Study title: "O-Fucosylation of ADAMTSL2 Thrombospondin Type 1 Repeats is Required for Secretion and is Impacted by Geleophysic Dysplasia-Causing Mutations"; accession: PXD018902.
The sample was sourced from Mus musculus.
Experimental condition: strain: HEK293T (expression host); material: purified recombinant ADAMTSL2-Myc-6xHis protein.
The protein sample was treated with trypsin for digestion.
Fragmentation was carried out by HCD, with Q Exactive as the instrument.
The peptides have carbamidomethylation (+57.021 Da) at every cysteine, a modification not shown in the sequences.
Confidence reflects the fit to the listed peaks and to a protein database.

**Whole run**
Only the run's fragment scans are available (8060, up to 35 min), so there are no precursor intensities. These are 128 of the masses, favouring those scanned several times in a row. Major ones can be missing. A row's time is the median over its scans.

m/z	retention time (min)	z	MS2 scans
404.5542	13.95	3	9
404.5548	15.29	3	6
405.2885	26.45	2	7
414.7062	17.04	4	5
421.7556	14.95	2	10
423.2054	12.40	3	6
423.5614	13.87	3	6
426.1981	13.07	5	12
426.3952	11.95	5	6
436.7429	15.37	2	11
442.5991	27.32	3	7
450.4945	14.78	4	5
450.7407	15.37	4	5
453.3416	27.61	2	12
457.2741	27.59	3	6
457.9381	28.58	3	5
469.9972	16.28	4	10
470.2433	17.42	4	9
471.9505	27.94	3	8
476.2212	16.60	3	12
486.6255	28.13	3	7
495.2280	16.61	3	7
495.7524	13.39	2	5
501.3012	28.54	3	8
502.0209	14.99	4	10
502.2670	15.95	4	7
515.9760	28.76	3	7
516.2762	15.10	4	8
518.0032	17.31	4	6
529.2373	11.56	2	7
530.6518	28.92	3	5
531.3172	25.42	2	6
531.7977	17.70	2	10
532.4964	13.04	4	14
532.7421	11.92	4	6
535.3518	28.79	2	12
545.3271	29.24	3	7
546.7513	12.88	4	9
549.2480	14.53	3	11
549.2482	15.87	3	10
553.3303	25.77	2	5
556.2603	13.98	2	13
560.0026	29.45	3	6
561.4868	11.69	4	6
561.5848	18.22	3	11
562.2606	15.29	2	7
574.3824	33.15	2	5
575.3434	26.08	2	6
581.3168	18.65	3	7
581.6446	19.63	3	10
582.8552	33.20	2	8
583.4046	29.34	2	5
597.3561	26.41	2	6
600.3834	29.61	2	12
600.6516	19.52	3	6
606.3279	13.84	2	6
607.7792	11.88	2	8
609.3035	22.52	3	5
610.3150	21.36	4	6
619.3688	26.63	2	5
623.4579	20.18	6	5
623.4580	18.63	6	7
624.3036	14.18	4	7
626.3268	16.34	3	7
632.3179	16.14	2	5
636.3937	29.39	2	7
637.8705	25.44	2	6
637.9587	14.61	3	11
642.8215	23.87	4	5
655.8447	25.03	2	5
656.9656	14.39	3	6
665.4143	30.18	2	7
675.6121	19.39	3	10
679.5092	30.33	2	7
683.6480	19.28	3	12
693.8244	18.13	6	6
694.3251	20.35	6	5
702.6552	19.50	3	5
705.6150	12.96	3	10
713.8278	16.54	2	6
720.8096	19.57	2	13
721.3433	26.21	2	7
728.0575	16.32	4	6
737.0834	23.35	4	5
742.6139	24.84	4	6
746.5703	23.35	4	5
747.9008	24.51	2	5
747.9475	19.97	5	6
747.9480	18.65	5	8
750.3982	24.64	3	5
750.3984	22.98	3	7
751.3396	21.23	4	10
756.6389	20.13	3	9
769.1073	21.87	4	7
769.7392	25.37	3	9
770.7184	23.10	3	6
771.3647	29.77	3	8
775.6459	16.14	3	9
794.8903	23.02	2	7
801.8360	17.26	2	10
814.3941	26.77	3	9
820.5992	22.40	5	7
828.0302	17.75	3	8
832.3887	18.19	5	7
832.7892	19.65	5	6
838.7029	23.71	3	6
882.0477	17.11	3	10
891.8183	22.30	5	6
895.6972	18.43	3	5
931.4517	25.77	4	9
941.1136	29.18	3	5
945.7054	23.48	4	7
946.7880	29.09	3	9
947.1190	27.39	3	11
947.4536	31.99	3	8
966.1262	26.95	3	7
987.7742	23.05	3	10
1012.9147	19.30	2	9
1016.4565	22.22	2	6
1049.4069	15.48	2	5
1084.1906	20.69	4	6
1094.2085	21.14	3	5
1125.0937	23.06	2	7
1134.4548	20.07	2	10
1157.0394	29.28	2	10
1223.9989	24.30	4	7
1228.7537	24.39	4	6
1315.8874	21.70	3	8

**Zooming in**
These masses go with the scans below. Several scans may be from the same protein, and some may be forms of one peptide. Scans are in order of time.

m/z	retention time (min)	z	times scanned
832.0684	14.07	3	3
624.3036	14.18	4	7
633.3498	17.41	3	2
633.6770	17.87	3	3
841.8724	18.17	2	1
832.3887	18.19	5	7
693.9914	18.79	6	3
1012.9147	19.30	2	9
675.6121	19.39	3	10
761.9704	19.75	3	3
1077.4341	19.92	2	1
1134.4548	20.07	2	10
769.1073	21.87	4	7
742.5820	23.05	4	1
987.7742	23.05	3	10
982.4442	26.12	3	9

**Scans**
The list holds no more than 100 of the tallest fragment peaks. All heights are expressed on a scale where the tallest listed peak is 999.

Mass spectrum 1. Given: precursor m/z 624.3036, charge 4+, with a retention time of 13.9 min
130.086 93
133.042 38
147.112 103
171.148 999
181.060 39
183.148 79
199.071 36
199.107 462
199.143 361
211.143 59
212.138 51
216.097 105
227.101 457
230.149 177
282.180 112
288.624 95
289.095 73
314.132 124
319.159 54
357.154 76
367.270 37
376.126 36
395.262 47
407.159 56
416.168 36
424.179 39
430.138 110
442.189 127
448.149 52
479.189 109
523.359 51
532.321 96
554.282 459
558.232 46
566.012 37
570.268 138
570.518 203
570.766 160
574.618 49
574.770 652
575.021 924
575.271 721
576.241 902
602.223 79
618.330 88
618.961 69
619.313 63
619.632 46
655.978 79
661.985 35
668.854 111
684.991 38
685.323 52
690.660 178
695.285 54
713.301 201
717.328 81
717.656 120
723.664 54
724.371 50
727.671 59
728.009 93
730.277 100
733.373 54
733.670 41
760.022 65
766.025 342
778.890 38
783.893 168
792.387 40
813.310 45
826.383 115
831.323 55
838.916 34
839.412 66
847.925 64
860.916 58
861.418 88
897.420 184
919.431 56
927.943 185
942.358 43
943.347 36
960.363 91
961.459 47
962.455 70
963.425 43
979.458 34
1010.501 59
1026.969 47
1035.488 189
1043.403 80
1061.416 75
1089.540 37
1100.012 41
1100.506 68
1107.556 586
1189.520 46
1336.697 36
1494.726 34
Putative peptide: VVPESQCQTETKPLAIHPCGDK
Probability: 99%
Protein: ADAMTS-like protein 2 (Adamtsl2, Q7TSK7)
Peaks accounted for: 171.148: a2, 575.021: y20 4+ iso1, 576.241: y5, 575.271: y20 4+ iso2, 574.770: y20 4+, 1107.556: y10, 199.107: int PE-CO, 554.282: y10 2+, 227.101: int PE, 199.143: b2, 766.025: y20 3+, 713.301: y6, 1035.488: y18 2+, 927.943: y16 2+, 897.420: y8, 690.660: y18 3+, 230.149: int TK, 783.893: y14 2+, 442.189: int PESQ, 314.132: int PES, 826.383: y7, 282.180: int PLA, 668.854: y12 2+, 430.138: int PCGD, 479.189: y4, 216.097: int SQ, 147.112: y1, 730.277: int PESQCQ, 532.321: int PLAIH, 288.624: y5 2+, 130.086: y1-NH3, 618.330: y11 2+, 602.223: int PESQC, 183.148: int PL-CO, 357.154: y6 2+, 289.095: int QC, 618.961: y16 3+, 1100.506: y19 2+ iso1, 839.412: y15-NH3 2+, 847.925: y15 2+, 211.143: int PL, 1010.501: y9, 919.431: y16-NH3 2+, 319.159: y3, 733.373: y13 2+, 695.285: y6-H2O, 685.323: b12-H2O 2+, 212.138: int TK-H2O, 724.371: y13-H2O 2+, 395.262: int PLAI, 1026.969: y18-NH3 2+, 558.232: y5-H2O, 733.670: y19 3+, 1100.012: y19 2+, 133.042: C(cam) immonium, 1089.540: y10-H2O, 376.126: int SQC, 1336.697: y12, 838.916: y15-H2O 2+

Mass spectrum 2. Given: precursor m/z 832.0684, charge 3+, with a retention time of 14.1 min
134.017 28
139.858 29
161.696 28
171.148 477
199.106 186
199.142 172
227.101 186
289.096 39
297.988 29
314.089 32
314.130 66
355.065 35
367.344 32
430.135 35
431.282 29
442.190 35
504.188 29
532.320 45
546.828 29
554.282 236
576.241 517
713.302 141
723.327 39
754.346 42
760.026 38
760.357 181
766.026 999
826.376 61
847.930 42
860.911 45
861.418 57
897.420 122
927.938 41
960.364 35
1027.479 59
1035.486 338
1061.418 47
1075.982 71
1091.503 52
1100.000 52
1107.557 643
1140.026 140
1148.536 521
Same neutral mass as scan 1, in a different charge state and at about the same time. Recurring here: scan 1's y8, y10, y10 2+, y15 2+, y16 2+, y18 2+, y19 2+ and y20 3+.
Putative peptide: VVPESQCQTETKPLAIHPCGDK
Probability: 90%
Protein: ADAMTS-like protein 2 (Adamtsl2, Q7TSK7)
Peaks accounted for: 766.026: y20 3+, 1107.557: y10, 1148.536: y20 2+, 576.241: y5, 171.148: a2, 1035.486: y18 2+, 554.282: y10 2+, 227.101: int PE, 199.106: int PE-CO, 199.142: b2, 713.302: y6, 1140.026: y20-NH3 2+, 897.420: y8, 826.376: y7, 1100.000: y19 2+, 1091.503: y19-NH3 2+, 532.320: int PLAIH, 847.930: y15 2+, 927.938: y16 2+, 289.096: int QC, 430.135: int PCGD, 442.190: int PESQ, 504.188: int SQCQ

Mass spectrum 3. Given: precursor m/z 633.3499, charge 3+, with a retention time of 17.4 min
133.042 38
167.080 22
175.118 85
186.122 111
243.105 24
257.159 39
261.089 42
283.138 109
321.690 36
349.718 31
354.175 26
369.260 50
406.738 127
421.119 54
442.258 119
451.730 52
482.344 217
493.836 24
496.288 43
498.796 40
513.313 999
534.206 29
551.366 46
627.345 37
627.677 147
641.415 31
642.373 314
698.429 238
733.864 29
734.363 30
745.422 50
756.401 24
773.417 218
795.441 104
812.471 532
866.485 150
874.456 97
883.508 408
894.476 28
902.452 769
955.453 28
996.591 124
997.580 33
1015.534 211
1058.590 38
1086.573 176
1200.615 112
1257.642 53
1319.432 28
Putative peptide: RLVLCMELANGKPQIR
Probability: 99%
Protein: ADAMTS-like protein 2 (Adamtsl2, Q7TSK7)
Peaks accounted for: 513.313: y4, 902.452: b7, 812.471: y7, 883.508: y8, 642.373: b5, 698.429: y6, 773.417: b6, 482.344: b4, 1015.534: b8, 1086.573: b9, 866.485: y8-NH3, 627.677: parent-NH3 3+, 406.738: y7 2+, 996.591: y9, 442.258: y8 2+, 1200.615: b10, 186.122: int GK, 795.441: y7-NH3, 874.456: a7, 175.118: y1, 421.119: int CME, 1257.642: b11, 451.730: b7 2+, 369.260: b3, 745.422: a6, 496.288: y4-NH3, 261.089: int ME, 498.796: y9 2+, 257.159: y4 2+, 133.042: C(cam) immonium, 627.345: parent-H2O 3+, 321.690: b5 2+, 349.718: y6 2+, 534.206: int LCME

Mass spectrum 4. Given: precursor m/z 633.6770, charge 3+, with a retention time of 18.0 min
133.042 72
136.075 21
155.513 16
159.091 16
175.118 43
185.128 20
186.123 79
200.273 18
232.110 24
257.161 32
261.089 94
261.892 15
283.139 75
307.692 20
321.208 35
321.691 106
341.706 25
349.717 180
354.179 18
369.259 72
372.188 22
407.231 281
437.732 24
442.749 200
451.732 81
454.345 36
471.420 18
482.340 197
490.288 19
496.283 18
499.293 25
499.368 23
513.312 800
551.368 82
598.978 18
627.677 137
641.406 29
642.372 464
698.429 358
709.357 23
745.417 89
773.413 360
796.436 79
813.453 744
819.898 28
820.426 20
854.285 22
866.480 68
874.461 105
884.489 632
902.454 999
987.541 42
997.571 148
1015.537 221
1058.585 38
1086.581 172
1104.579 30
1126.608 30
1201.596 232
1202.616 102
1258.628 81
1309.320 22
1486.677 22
Compared with scan 3, the neutral mass is about 0.98 Da heavier. The peaks in common include scan 3's b7 2+, b8, b9, y1, y4, y4 2+, y6 and y6 2+. Shifted by that mass, divided by the ion's charge: scan 3's b10 to 1201.596, b11 to 1258.628, y7 to 813.453, y7 2+ to 407.231, y8 to 884.489.
Putative peptide: RLVLCMELAN(deam)GKPQIR
Probability: 99%
Protein: ADAMTS-like protein 2 (Adamtsl2, Q7TSK7)
Peaks accounted for: 902.454: b7, 513.312: y4, 813.453: y7, 884.489: y8, 642.372: b5, 773.413: b6, 698.429: y6, 407.231: y7 2+, 1201.596: b10, 1015.537: b8, 442.749: y8 2+, 482.340: b4, 349.717: y6 2+, 1086.581: b9, 997.571: y9, 627.677: parent-H2O 3+, 321.691: b5 2+, 874.461: a7, 261.089: int ME, 745.417: a6, 1258.628: b11, 451.732: b7 2+, 796.436: y7-NH3, 186.123: int GK, 133.042: C(cam) immonium, 369.259: b3, 175.118: y1, 987.541: a8, 1058.585: a9, 454.345: a4, 321.208: y5 2+, 257.161: y4 2+, 1126.608: y10, 641.406: y5, 499.293: y9 2+, 709.357: y12 2+, 372.188: int AN(deam)GK, 185.128: int LA, 496.283: y4-NH3

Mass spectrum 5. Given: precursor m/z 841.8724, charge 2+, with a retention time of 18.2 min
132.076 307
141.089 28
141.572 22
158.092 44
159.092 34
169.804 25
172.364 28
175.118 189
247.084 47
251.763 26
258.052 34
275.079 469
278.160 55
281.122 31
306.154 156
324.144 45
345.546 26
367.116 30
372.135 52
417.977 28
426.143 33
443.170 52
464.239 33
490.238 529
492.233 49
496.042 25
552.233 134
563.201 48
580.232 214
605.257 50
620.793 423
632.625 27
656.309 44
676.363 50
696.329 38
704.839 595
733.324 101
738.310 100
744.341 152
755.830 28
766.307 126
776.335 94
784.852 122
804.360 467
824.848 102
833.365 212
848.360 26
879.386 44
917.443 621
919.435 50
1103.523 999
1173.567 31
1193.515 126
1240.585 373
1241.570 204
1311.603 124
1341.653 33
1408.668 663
Putative peptide: NCPAHWLAQDWER
Probability: 99%
Protein: ADAMTS-like protein 2 (Adamtsl2, Q7TSK7)
Peaks accounted for: 1103.523: y8, 1408.668: y11, 917.443: y7, 704.839: y11 2+, 490.238: y3, 275.079: b2, 804.360: y6, 620.793: y9 2+, 1240.585: y9, 580.232: b5, 833.365: parent-NH3 2+, 175.118: y1, 306.154: int PAH, 552.233: a5, 1193.515: b10, 766.307: b6, 1311.603: y10, 784.852: y12 2+, 733.324: y5, 738.310: a6, 776.335: y12-NH3 2+, 372.135: b3, 443.170: b4, 605.257: y4, 492.233: int PAHW, 563.201: b5-NH3, 247.084: a2, 324.144: int HW, 879.386: b7, 158.092: y1-NH3, 656.309: y10 2+, 696.329: y11-NH3 2+, 159.092: W immonium, 258.052: b2-NH3, 426.143: b4-NH3

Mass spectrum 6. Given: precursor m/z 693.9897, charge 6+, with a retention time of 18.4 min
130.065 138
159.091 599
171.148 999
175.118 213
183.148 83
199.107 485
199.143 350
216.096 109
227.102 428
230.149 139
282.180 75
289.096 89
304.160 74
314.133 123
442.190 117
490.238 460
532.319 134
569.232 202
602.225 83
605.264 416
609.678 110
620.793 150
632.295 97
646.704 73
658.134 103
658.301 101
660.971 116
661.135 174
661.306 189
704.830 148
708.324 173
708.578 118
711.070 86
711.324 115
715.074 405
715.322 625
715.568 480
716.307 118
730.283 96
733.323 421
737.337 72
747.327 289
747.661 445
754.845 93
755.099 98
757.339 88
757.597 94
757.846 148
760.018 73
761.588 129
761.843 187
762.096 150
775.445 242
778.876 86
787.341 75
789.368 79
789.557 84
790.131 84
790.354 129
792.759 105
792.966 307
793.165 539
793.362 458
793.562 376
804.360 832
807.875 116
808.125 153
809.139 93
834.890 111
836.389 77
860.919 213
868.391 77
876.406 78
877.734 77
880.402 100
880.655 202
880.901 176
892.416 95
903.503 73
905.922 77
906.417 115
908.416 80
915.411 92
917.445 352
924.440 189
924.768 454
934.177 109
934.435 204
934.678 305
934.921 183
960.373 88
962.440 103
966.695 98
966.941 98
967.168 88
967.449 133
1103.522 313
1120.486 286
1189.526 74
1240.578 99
Putative peptide: VVPESQCQTETKPLAIHPCGDKNCPAHWLAQDWER via the M+1 peak
Probability: 50%
Protein: ADAMTS-like protein 2 (Adamtsl2, Q7TSK7), if the peptide is right
Peaks accounted for: 171.148: a2, 804.360: y6, 159.091: W immonium, 490.238: y3, 747.661: y18 3+ iso1, 733.323: y5, 605.264: y4, 917.445: y7, 199.143: b2, 1103.522: y8, 747.327: y18 3+, 1120.486: y18 2+, 175.118: y1, 620.793: y9 2+, 532.319: int PLAIH, 314.133: int PES, 442.190: int PESQ, 906.417: y14 2+ iso1, 1240.578: y9, 730.283: int PESQCQ, 602.225: int PESQC, 905.922: y14 2+, 282.180: int PLA, 787.341: y6-NH3, 304.160: y2

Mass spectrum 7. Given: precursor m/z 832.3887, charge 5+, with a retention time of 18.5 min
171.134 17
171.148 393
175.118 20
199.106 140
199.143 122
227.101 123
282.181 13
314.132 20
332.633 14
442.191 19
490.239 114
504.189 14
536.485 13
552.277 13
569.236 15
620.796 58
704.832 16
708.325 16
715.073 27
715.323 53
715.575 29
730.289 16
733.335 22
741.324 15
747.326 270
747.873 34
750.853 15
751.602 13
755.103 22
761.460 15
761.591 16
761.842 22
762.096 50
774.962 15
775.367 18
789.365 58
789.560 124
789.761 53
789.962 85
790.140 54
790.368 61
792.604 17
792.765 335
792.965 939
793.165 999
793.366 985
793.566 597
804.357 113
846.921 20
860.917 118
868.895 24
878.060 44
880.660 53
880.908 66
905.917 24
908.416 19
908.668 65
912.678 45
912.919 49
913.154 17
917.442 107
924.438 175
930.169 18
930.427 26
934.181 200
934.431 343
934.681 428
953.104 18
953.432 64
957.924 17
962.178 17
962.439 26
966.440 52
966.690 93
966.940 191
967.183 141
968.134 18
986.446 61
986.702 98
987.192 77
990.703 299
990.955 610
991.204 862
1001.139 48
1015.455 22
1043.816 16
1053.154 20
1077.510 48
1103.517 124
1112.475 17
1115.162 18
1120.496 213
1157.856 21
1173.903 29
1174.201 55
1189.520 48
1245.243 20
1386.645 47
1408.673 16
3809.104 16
Against scan 1, this peptide measures about 1663.72 Da heavier. Recurring here: that scan's b2. Shifted by that mass, divided by the ion's charge: that scan's y5 2+ to 1120.496 (y18 2+ here), y18 3+ to 1245.243 (y31 3+ here).
Putative peptide: VVPESQCQTETKPLAIHPCGDKNCPAHWLAQDWER
Probability: 90%
Protein: ADAMTS-like protein 2 (Adamtsl2, Q7TSK7)
Peaks accounted for: 793.165: y33 5+ iso2, 793.366: y33 5+ iso3, 792.965: y33 5+ iso1, 171.148: a2, 792.765: y33 5+, 747.326: y18 3+, 1120.496: y18 2+, 924.438: y23 3+, 1103.517: y8, 199.143: b2, 490.239: y3, 804.357: y6, 917.442: y7, 620.796: y9 2+, 715.323: y5-H2O, 1077.510: y27 3+, 1386.645: parent 3+, 905.917: y14 2+, 733.335: y5, 1245.243: y31 3+, 175.118: y1, 1043.816: y26 3+, 1408.673: y11, 704.832: y11 2+, 552.277: y8 2+

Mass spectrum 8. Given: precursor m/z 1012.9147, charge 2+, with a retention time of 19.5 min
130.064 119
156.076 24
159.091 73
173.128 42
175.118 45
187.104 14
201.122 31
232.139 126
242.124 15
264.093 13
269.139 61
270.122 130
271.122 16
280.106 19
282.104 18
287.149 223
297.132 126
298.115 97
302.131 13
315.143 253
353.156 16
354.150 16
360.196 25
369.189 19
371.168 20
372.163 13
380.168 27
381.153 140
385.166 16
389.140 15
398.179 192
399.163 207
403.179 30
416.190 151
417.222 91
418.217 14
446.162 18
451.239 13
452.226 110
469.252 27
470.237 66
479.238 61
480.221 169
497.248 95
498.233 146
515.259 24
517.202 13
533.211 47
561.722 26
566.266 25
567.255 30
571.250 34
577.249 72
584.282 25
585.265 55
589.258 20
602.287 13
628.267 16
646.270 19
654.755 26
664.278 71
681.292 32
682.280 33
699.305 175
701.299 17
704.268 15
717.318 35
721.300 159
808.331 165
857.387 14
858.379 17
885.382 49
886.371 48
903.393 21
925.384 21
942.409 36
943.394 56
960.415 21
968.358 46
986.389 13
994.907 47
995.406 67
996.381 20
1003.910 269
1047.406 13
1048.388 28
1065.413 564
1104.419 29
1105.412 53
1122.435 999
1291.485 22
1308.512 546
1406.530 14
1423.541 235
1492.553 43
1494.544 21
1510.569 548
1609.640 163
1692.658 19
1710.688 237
Putative peptide: QWTVSDWGPCSGSCGQGR
Probability: 99%
Protein: ADAMTS-like protein 2 (Adamtsl2, Q7TSK7)
Peaks accounted for: 1122.435: y11, 1065.413: y10, 1510.569: y14, 1308.512: y12, 1003.910: parent-H2O 2+, 315.143: b2, 1710.688: y16, 1423.541: y13, 287.149: a2, 399.163: b3-NH3, 398.179: b3-H2O, 699.305: b6-H2O, 808.331: y8, 1609.640: y15, 721.300: y7, 416.190: b3, 498.233: b4-NH3, 232.139: y2, 297.132: b2-H2O, 298.115: b2-NH3, 497.248: b4-H2O, 417.222: y4, 159.091: W immonium, 577.249: y5, 664.278: y6, 943.394: b8-NH3, 585.265: b5-NH3, 1105.412: y11-NH3, 885.382: b7-H2O, 886.371: b7-NH3, 533.211: y10 2+, 968.358: y9, 175.118: y1, 1492.553: y14-H2O, 173.128: int TV-CO, 942.409: b8-H2O, 717.318: b6, 201.122: int TV, 403.179: int TVSD, 1104.419: y11-H2O, 1048.388: y10-NH3, 654.755: y12 2+, 561.722: y11 2+, 584.282: b5-H2O, 360.196: y3, 515.259: b4, 1291.485: y12-NH3, 903.393: b7, 960.415: b8, 646.270: y6-H2O, 446.162: int SDWG, 704.268: y7-NH3, 302.131: int VSD, 602.287: b5, 1047.406: y10-H2O

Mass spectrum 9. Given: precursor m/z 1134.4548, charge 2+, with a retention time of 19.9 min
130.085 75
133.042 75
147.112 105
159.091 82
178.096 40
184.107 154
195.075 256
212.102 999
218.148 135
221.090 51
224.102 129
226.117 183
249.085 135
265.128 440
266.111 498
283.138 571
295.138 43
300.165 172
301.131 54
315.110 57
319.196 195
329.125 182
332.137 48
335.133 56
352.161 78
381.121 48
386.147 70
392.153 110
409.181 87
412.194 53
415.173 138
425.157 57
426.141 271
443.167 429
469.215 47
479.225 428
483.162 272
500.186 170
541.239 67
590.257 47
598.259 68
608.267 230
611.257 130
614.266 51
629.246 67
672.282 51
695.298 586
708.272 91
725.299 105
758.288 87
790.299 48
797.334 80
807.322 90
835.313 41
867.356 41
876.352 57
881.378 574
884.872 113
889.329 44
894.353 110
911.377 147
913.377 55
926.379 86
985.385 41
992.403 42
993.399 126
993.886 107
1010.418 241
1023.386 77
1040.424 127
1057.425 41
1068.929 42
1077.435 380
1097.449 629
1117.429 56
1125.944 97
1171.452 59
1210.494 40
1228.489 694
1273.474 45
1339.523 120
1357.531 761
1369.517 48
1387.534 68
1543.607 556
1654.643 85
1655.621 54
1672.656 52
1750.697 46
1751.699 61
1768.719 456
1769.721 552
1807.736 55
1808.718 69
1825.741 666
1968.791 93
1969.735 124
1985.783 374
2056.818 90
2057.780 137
Putative peptide: NPACGPQWEMSEWSECTAK
Probability: 99%
Protein: ADAMTS-like protein 2 (Adamtsl2, Q7TSK7)
Peaks accounted for: 212.102: b2, 1357.531: y11, 1228.489: y10, 1825.741: y15, 1097.449: y9, 695.298: y6, 881.378: y7, 283.138: b3, 1543.607: y12, 1769.721: y14 iso1, 266.111: b3-NH3, 1768.719: y14, 265.128: b3-H2O, 443.167: b4, 479.225: y4, 1077.435: y18 2+, 1985.783: y16, 483.162: b5-NH3, 426.141: b4-NH3, 195.075: b2-NH3, 1010.418: y8, 608.267: y5, 319.196: y3, 226.117: int PQ, 329.125: int PAC, 500.186: b5, 184.107: a2, 911.377: b8, 415.173: a4, 218.148: y2, 611.257: int PACGPQ, 1040.424: b9, 1339.523: y11-H2O, 894.353: b8-NH3, 725.299: b7, 147.112: y1, 1125.944: parent-NH3 2+, 708.272: b7-NH3, 2056.818: y17, 1654.643: y13-NH3, 159.091: W immonium, 1023.386: b9-NH3, 130.085: y1-NH3, 133.042: C(cam) immonium, 386.147: int PACG, 1808.718: y15-NH3, 1387.534: b12, 541.239: int PQWE, 1751.699: y14-NH3, 1171.452: b10, 425.157: b4-H2O, 876.352: y14-NH3 2+, 315.110: int CGP, 1807.736: y15-H2O, 913.377: y15 2+, 412.194: int PQW, 1369.517: b12-H2O, 590.257: y5-H2O, 469.215: int GPQW, 1750.697: y14-H2O, 1068.929: y18-NH3 2+, 992.403: y8-H2O

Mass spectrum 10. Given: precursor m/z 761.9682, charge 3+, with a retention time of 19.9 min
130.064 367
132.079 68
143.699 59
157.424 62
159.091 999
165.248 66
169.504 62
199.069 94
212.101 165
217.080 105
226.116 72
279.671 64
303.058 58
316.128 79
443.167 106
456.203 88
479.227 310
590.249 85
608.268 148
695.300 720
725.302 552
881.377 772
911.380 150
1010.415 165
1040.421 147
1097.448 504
Against scan 9, the neutral mass is about 15.99 Da heavier. Shared peaks include that scan's b8, b9, y4, y5, y6, y7, y8 and y9.
Putative peptide: NPACGPQWEM(ox)SEWSECTAK
Probability: 99%
Protein: ADAMTS-like protein 2 (Adamtsl2, Q7TSK7)
Peaks accounted for: 159.091: W immonium, 881.377: y7, 695.300: y6, 725.302: b7, 1097.448: y9, 479.227: y4, 212.101: b2, 1010.415: y8, 911.380: b8, 608.268: y5, 1040.421: b9, 443.167: b4, 217.080: int SE, 199.069: int SE-H2O, 316.128: int WE, 226.116: int PQ

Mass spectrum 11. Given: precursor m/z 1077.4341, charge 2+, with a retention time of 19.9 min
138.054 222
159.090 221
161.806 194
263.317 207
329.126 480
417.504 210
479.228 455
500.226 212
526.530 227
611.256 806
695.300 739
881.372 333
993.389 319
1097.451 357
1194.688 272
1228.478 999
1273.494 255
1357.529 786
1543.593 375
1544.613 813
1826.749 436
Against scan 9, this peptide measures about 114.04 Da lighter. Shared peaks include that scan's y4, y6, y7, y9, y10, y11 and y12. Moved by the same mass: scan 9's b4 to 329.126 (b3 here), b7 to 611.256 (b6 here), b12 to 1273.494 (b11 here).
Putative peptide: PACGPQWEMSEWSECTAK
Probability: 99%
Protein: ADAMTS-like protein 2 (Adamtsl2, Q7TSK7)
Peaks accounted for: 1228.478: y10, 611.256: b6, 1357.529: y11, 695.300: y6, 329.126: b3, 479.228: y4, 1543.593: y12, 1097.451: y9, 881.372: y7, 993.389: y16 2+, 1273.494: b11, 159.090: W immonium

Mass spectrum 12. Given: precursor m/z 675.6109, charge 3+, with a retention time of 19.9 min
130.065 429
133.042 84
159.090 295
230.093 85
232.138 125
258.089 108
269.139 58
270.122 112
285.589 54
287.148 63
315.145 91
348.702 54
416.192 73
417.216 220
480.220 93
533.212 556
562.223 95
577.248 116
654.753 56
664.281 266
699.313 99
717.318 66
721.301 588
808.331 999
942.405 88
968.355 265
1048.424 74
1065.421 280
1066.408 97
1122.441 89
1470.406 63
The same neutral mass as scan 8, in a different charge state and at about the same time. The peaks in common include that scan's y6, y7, y8, y9, y10, y10 2+, y11 and y12 2+.
Putative peptide: QWTVSDWGPCSGSCGQGR
Probability: 99%
Protein: ADAMTS-like protein 2 (Adamtsl2, Q7TSK7)
Peaks accounted for: 808.331: y8, 721.301: y7, 533.212: y10 2+, 159.090: W immonium, 1065.421: y10, 664.281: y6, 968.355: y9, 417.216: y4, 232.138: y2, 577.248: y5, 258.089: int PC, 699.313: b6-H2O, 315.145: b2, 1122.441: y11, 942.405: b8-H2O, 230.093: int PC-CO, 133.042: C(cam) immonium, 416.192: b3, 717.318: b6, 287.148: a2, 654.753: y12 2+

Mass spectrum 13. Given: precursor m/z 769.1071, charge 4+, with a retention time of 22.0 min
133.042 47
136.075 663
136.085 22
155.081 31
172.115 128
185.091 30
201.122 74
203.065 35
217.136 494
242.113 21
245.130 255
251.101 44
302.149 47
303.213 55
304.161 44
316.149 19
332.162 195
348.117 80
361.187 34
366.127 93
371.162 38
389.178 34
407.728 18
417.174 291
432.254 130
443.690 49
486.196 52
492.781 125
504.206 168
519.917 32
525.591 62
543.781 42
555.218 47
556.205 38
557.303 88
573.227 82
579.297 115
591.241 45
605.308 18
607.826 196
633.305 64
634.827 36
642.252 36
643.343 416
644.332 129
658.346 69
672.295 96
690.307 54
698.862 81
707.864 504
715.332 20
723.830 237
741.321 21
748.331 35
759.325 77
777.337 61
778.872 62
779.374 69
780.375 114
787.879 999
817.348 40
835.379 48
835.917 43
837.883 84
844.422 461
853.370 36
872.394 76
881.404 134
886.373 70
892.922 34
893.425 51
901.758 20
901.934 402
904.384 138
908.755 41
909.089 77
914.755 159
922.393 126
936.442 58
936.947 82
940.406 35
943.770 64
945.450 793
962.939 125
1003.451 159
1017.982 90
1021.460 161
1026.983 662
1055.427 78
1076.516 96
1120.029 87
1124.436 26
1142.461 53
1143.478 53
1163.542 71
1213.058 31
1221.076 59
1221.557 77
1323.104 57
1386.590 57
Putative peptide: MLSPGFDSSVYSDLCEATEAVRPEERK
Probability: 99%
Protein: ADAMTS-like protein 2 (Adamtsl2, Q7TSK7)
Peaks accounted for: 787.879: y13 2+, 945.450: y16 2+, 136.075: Y immonium, 1026.983: y17 2+, 707.864: y12 2+, 217.136: a2, 844.422: y14 2+, 643.343: y11 2+, 901.934: y15 2+, 417.174: int PGFD, 245.130: b2, 607.826: y10 2+, 332.162: b3, 504.206: int PGFDS, 1021.460: b10, 1003.451: b10-H2O, 914.755: y24 3+, 904.384: b9-H2O, 432.254: y3, 922.393: b9, 492.781: y8 2+, 1076.516: y18 2+, 366.127: int YSD, 1017.982: y17-H2O 2+, 557.303: y9 2+, 1120.029: y19 2+, 936.947: y16-H2O 2+ iso1, 698.862: y12-H2O 2+, 348.117: int YSD-H2O, 201.122: int LS, 1163.542: y20 2+, 779.374: y13-NH3 2+, 658.346: y5, 943.770: y25 3+, 633.305: b6, 778.872: y13-H2O 2+, 525.591: y13 3+, 936.442: y16-H2O 2+, 1323.104: y23 2+, 1386.590: b13, 303.213: y2, 893.425: y15-NH3 2+, 302.149: int PGF, 133.042: C(cam) immonium, 591.241: int PGFDSS, 251.101: int YS, 817.348: b8-H2O, 634.827: y11-NH3 2+, 203.065: int DS, 748.331: b7, 389.178: int SPGF, 892.922: y15-H2O 2+, 155.081: int PG, 185.091: int SP, 242.113: int SPG, 316.149: int SDL, 407.728: y6 2+, 605.308: a6

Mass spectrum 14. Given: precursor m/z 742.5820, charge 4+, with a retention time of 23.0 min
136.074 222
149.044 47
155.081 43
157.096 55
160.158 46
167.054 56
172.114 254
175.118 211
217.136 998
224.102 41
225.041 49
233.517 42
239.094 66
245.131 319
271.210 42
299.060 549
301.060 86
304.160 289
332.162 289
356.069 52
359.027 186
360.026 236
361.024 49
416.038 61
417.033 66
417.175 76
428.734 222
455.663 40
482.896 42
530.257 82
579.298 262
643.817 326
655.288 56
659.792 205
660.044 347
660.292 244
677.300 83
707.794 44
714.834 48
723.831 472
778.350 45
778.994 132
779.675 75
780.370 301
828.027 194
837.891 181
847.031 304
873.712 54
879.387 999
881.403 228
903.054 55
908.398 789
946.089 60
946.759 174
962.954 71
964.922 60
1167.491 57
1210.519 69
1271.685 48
Against scan 13, the neutral mass is about 106.10 Da lighter. The peaks in common include that scan's b2 and b3. Moved by the same mass, divided by the ion's charge: scan 13's y24 3+ to 879.387 (y23 3+ here), y25 3+ to 908.398 (y24 3+ here).
Putative peptide: MLSPGFDSSVYSDLCEATEAVRPEER plus a sodium ion in place of a proton (+21.982 Da), site not determined
Probability: 90%
Protein: ADAMTS-like protein 2 (Adamtsl2, Q7TSK7)
Peaks accounted for: 879.387: y23 3+, 217.136: a2, 908.398: y24 3+, 723.831: y12 2+, 660.044: y23 4+ iso1, 643.817: y11 2+, 245.131: b2, 847.031: y22 3+, 780.370: y13 2+, 304.160: y2, 332.162: b3, 579.298: y10 2+, 660.292: y23 4+ iso2, 881.403: y15 2+, 136.074: Y immonium, 428.734: y7 2+, 175.118: y1, 659.792: y23 4+, 828.027: y21 3+, 837.891: y14 2+, 530.257: y4, 1210.519: b22-H2O 2+, 946.089: y25 3+, 714.834: y12-H2O 2+, 155.081: int PG, 482.896: y12 3+

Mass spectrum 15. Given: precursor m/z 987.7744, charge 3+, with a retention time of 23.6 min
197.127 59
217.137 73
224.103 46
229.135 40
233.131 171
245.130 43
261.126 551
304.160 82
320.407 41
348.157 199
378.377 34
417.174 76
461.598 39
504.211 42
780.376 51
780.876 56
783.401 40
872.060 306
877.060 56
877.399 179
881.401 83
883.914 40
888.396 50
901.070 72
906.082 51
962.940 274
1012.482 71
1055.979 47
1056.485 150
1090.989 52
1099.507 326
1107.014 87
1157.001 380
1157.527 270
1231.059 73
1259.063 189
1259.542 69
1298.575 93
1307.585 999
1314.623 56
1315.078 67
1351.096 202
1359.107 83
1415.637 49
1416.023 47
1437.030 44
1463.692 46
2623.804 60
Relative to scan 14, the neutral mass is about 6.00 Da lighter. Shared peaks include scan 14's y2, y13 2+ and y15 2+.
Putative peptide: M(ox)LSPGFDSSVYSDLCEATEAVRPEER
Probability: 90%
Protein: ADAMTS-like protein 2 (Adamtsl2, Q7TSK7)
Peaks accounted for: 1307.585: y23 2+, 261.126: b2, 1157.001: y20 2+, 1099.507: y19 2+, 872.060: y23 3+, 962.940: y16 2+, 1351.096: y24 2+, 348.157: b3, 1259.063: y22 2+, 233.131: a2, 1298.575: y23-H2O 2+, 881.401: y15 2+, 304.160: y2, 417.174: int PGFD, 901.070: y24 3+, 1012.482: y17 2+, 197.127: b2-CH4SO, 780.876: y13 2+ iso1, 1090.989: y19-NH3 2+, 780.376: y13 2+, 1055.979: y18 2+, 504.211: int PGFDS

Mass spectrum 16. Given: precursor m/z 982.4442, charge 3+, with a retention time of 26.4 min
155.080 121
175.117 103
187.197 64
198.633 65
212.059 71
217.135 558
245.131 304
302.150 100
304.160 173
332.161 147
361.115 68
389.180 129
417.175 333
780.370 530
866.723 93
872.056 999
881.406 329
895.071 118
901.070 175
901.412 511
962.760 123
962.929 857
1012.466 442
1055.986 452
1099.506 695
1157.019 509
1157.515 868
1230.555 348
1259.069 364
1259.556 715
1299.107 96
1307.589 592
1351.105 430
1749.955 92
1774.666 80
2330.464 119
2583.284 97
Relative to scan 15, the neutral mass is about 15.99 Da lighter. The peaks in common include scan 15's y18 2+, y19 2+, y20 2+, y22 2+, y23 2+, y23 3+, y24 2+ and y24 3+. Shifted by that mass: scan 15's b2 to 245.131, b3 to 332.161.
Putative peptide: MLSPGFDSSVYSDLCEATEAVRPEER
Probability: 99%
Protein: ADAMTS-like protein 2 (Adamtsl2, Q7TSK7)
Peaks accounted for: 872.056: y23 3+, 1157.515: y20 2+ iso1, 962.929: y16 2+, 1099.506: y19 2+, 1307.589: y23 2+, 217.135: a2, 780.370: y13 2+, 901.412: y24 3+ iso1, 1157.019: y20 2+, 1055.986: y18 2+, 1012.466: y17 2+, 1351.105: y24 2+, 1259.069: y22 2+, 1230.555: y21 2+, 417.175: int PGFD, 881.406: y15 2+, 245.131: b2, 901.070: y24 3+, 304.160: y2, 332.161: b3, 389.180: int SPGF, 155.080: int PG, 175.117: y1, 302.150: int PGF, 361.115: int CEA

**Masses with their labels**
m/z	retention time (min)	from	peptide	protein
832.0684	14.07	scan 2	VVPESQCQTETKPLAIHPCGDK	Adamtsl2
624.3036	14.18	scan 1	VVPESQCQTETKPLAIHPCGDK	Adamtsl2
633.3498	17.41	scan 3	RLVLCMELANGKPQIR	Adamtsl2
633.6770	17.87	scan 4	RLVLCMELAN(deam)GKPQIR	Adamtsl2
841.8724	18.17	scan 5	NCPAHWLAQDWER	Adamtsl2
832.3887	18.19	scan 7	VVPESQCQTETKPLAIHPCGDKNCPAHWLAQDWER	Adamtsl2
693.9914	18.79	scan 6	VVPESQCQTETKPLAIHPCGDKNCPAHWLAQDWER via the M+1 peak (uncertain)	Adamtsl2, if the peptide is right
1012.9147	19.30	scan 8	QWTVSDWGPCSGSCGQGR	Adamtsl2
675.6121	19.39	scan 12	QWTVSDWGPCSGSCGQGR	Adamtsl2
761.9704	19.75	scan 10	NPACGPQWEM(ox)SEWSECTAK	Adamtsl2
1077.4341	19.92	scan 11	PACGPQWEMSEWSECTAK	Adamtsl2
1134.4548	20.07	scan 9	NPACGPQWEMSEWSECTAK	Adamtsl2
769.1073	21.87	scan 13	MLSPGFDSSVYSDLCEATEAVRPEERK	Adamtsl2
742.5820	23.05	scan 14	MLSPGFDSSVYSDLCEATEAVRPEER with a sodium ion in place of a proton (+21.982 Da) (unlocalised)	Adamtsl2
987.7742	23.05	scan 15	M(ox)LSPGFDSSVYSDLCEATEAVRPEER	Adamtsl2
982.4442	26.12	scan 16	MLSPGFDSSVYSDLCEATEAVRPEER	Adamtsl2

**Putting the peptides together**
- Scans 1, 2, 3, 4, 5, 7, 8, 9, 10, 11, 12, 13, 14, 15 and 16: 9 peptides of ADAMTS-like protein 2 (Adamtsl2, Q7TSK7). These scans cover residues 658-684, 688-706, 746-763, 777-811 and 823-838 of its 957 residues. Scan 6 may belong here too.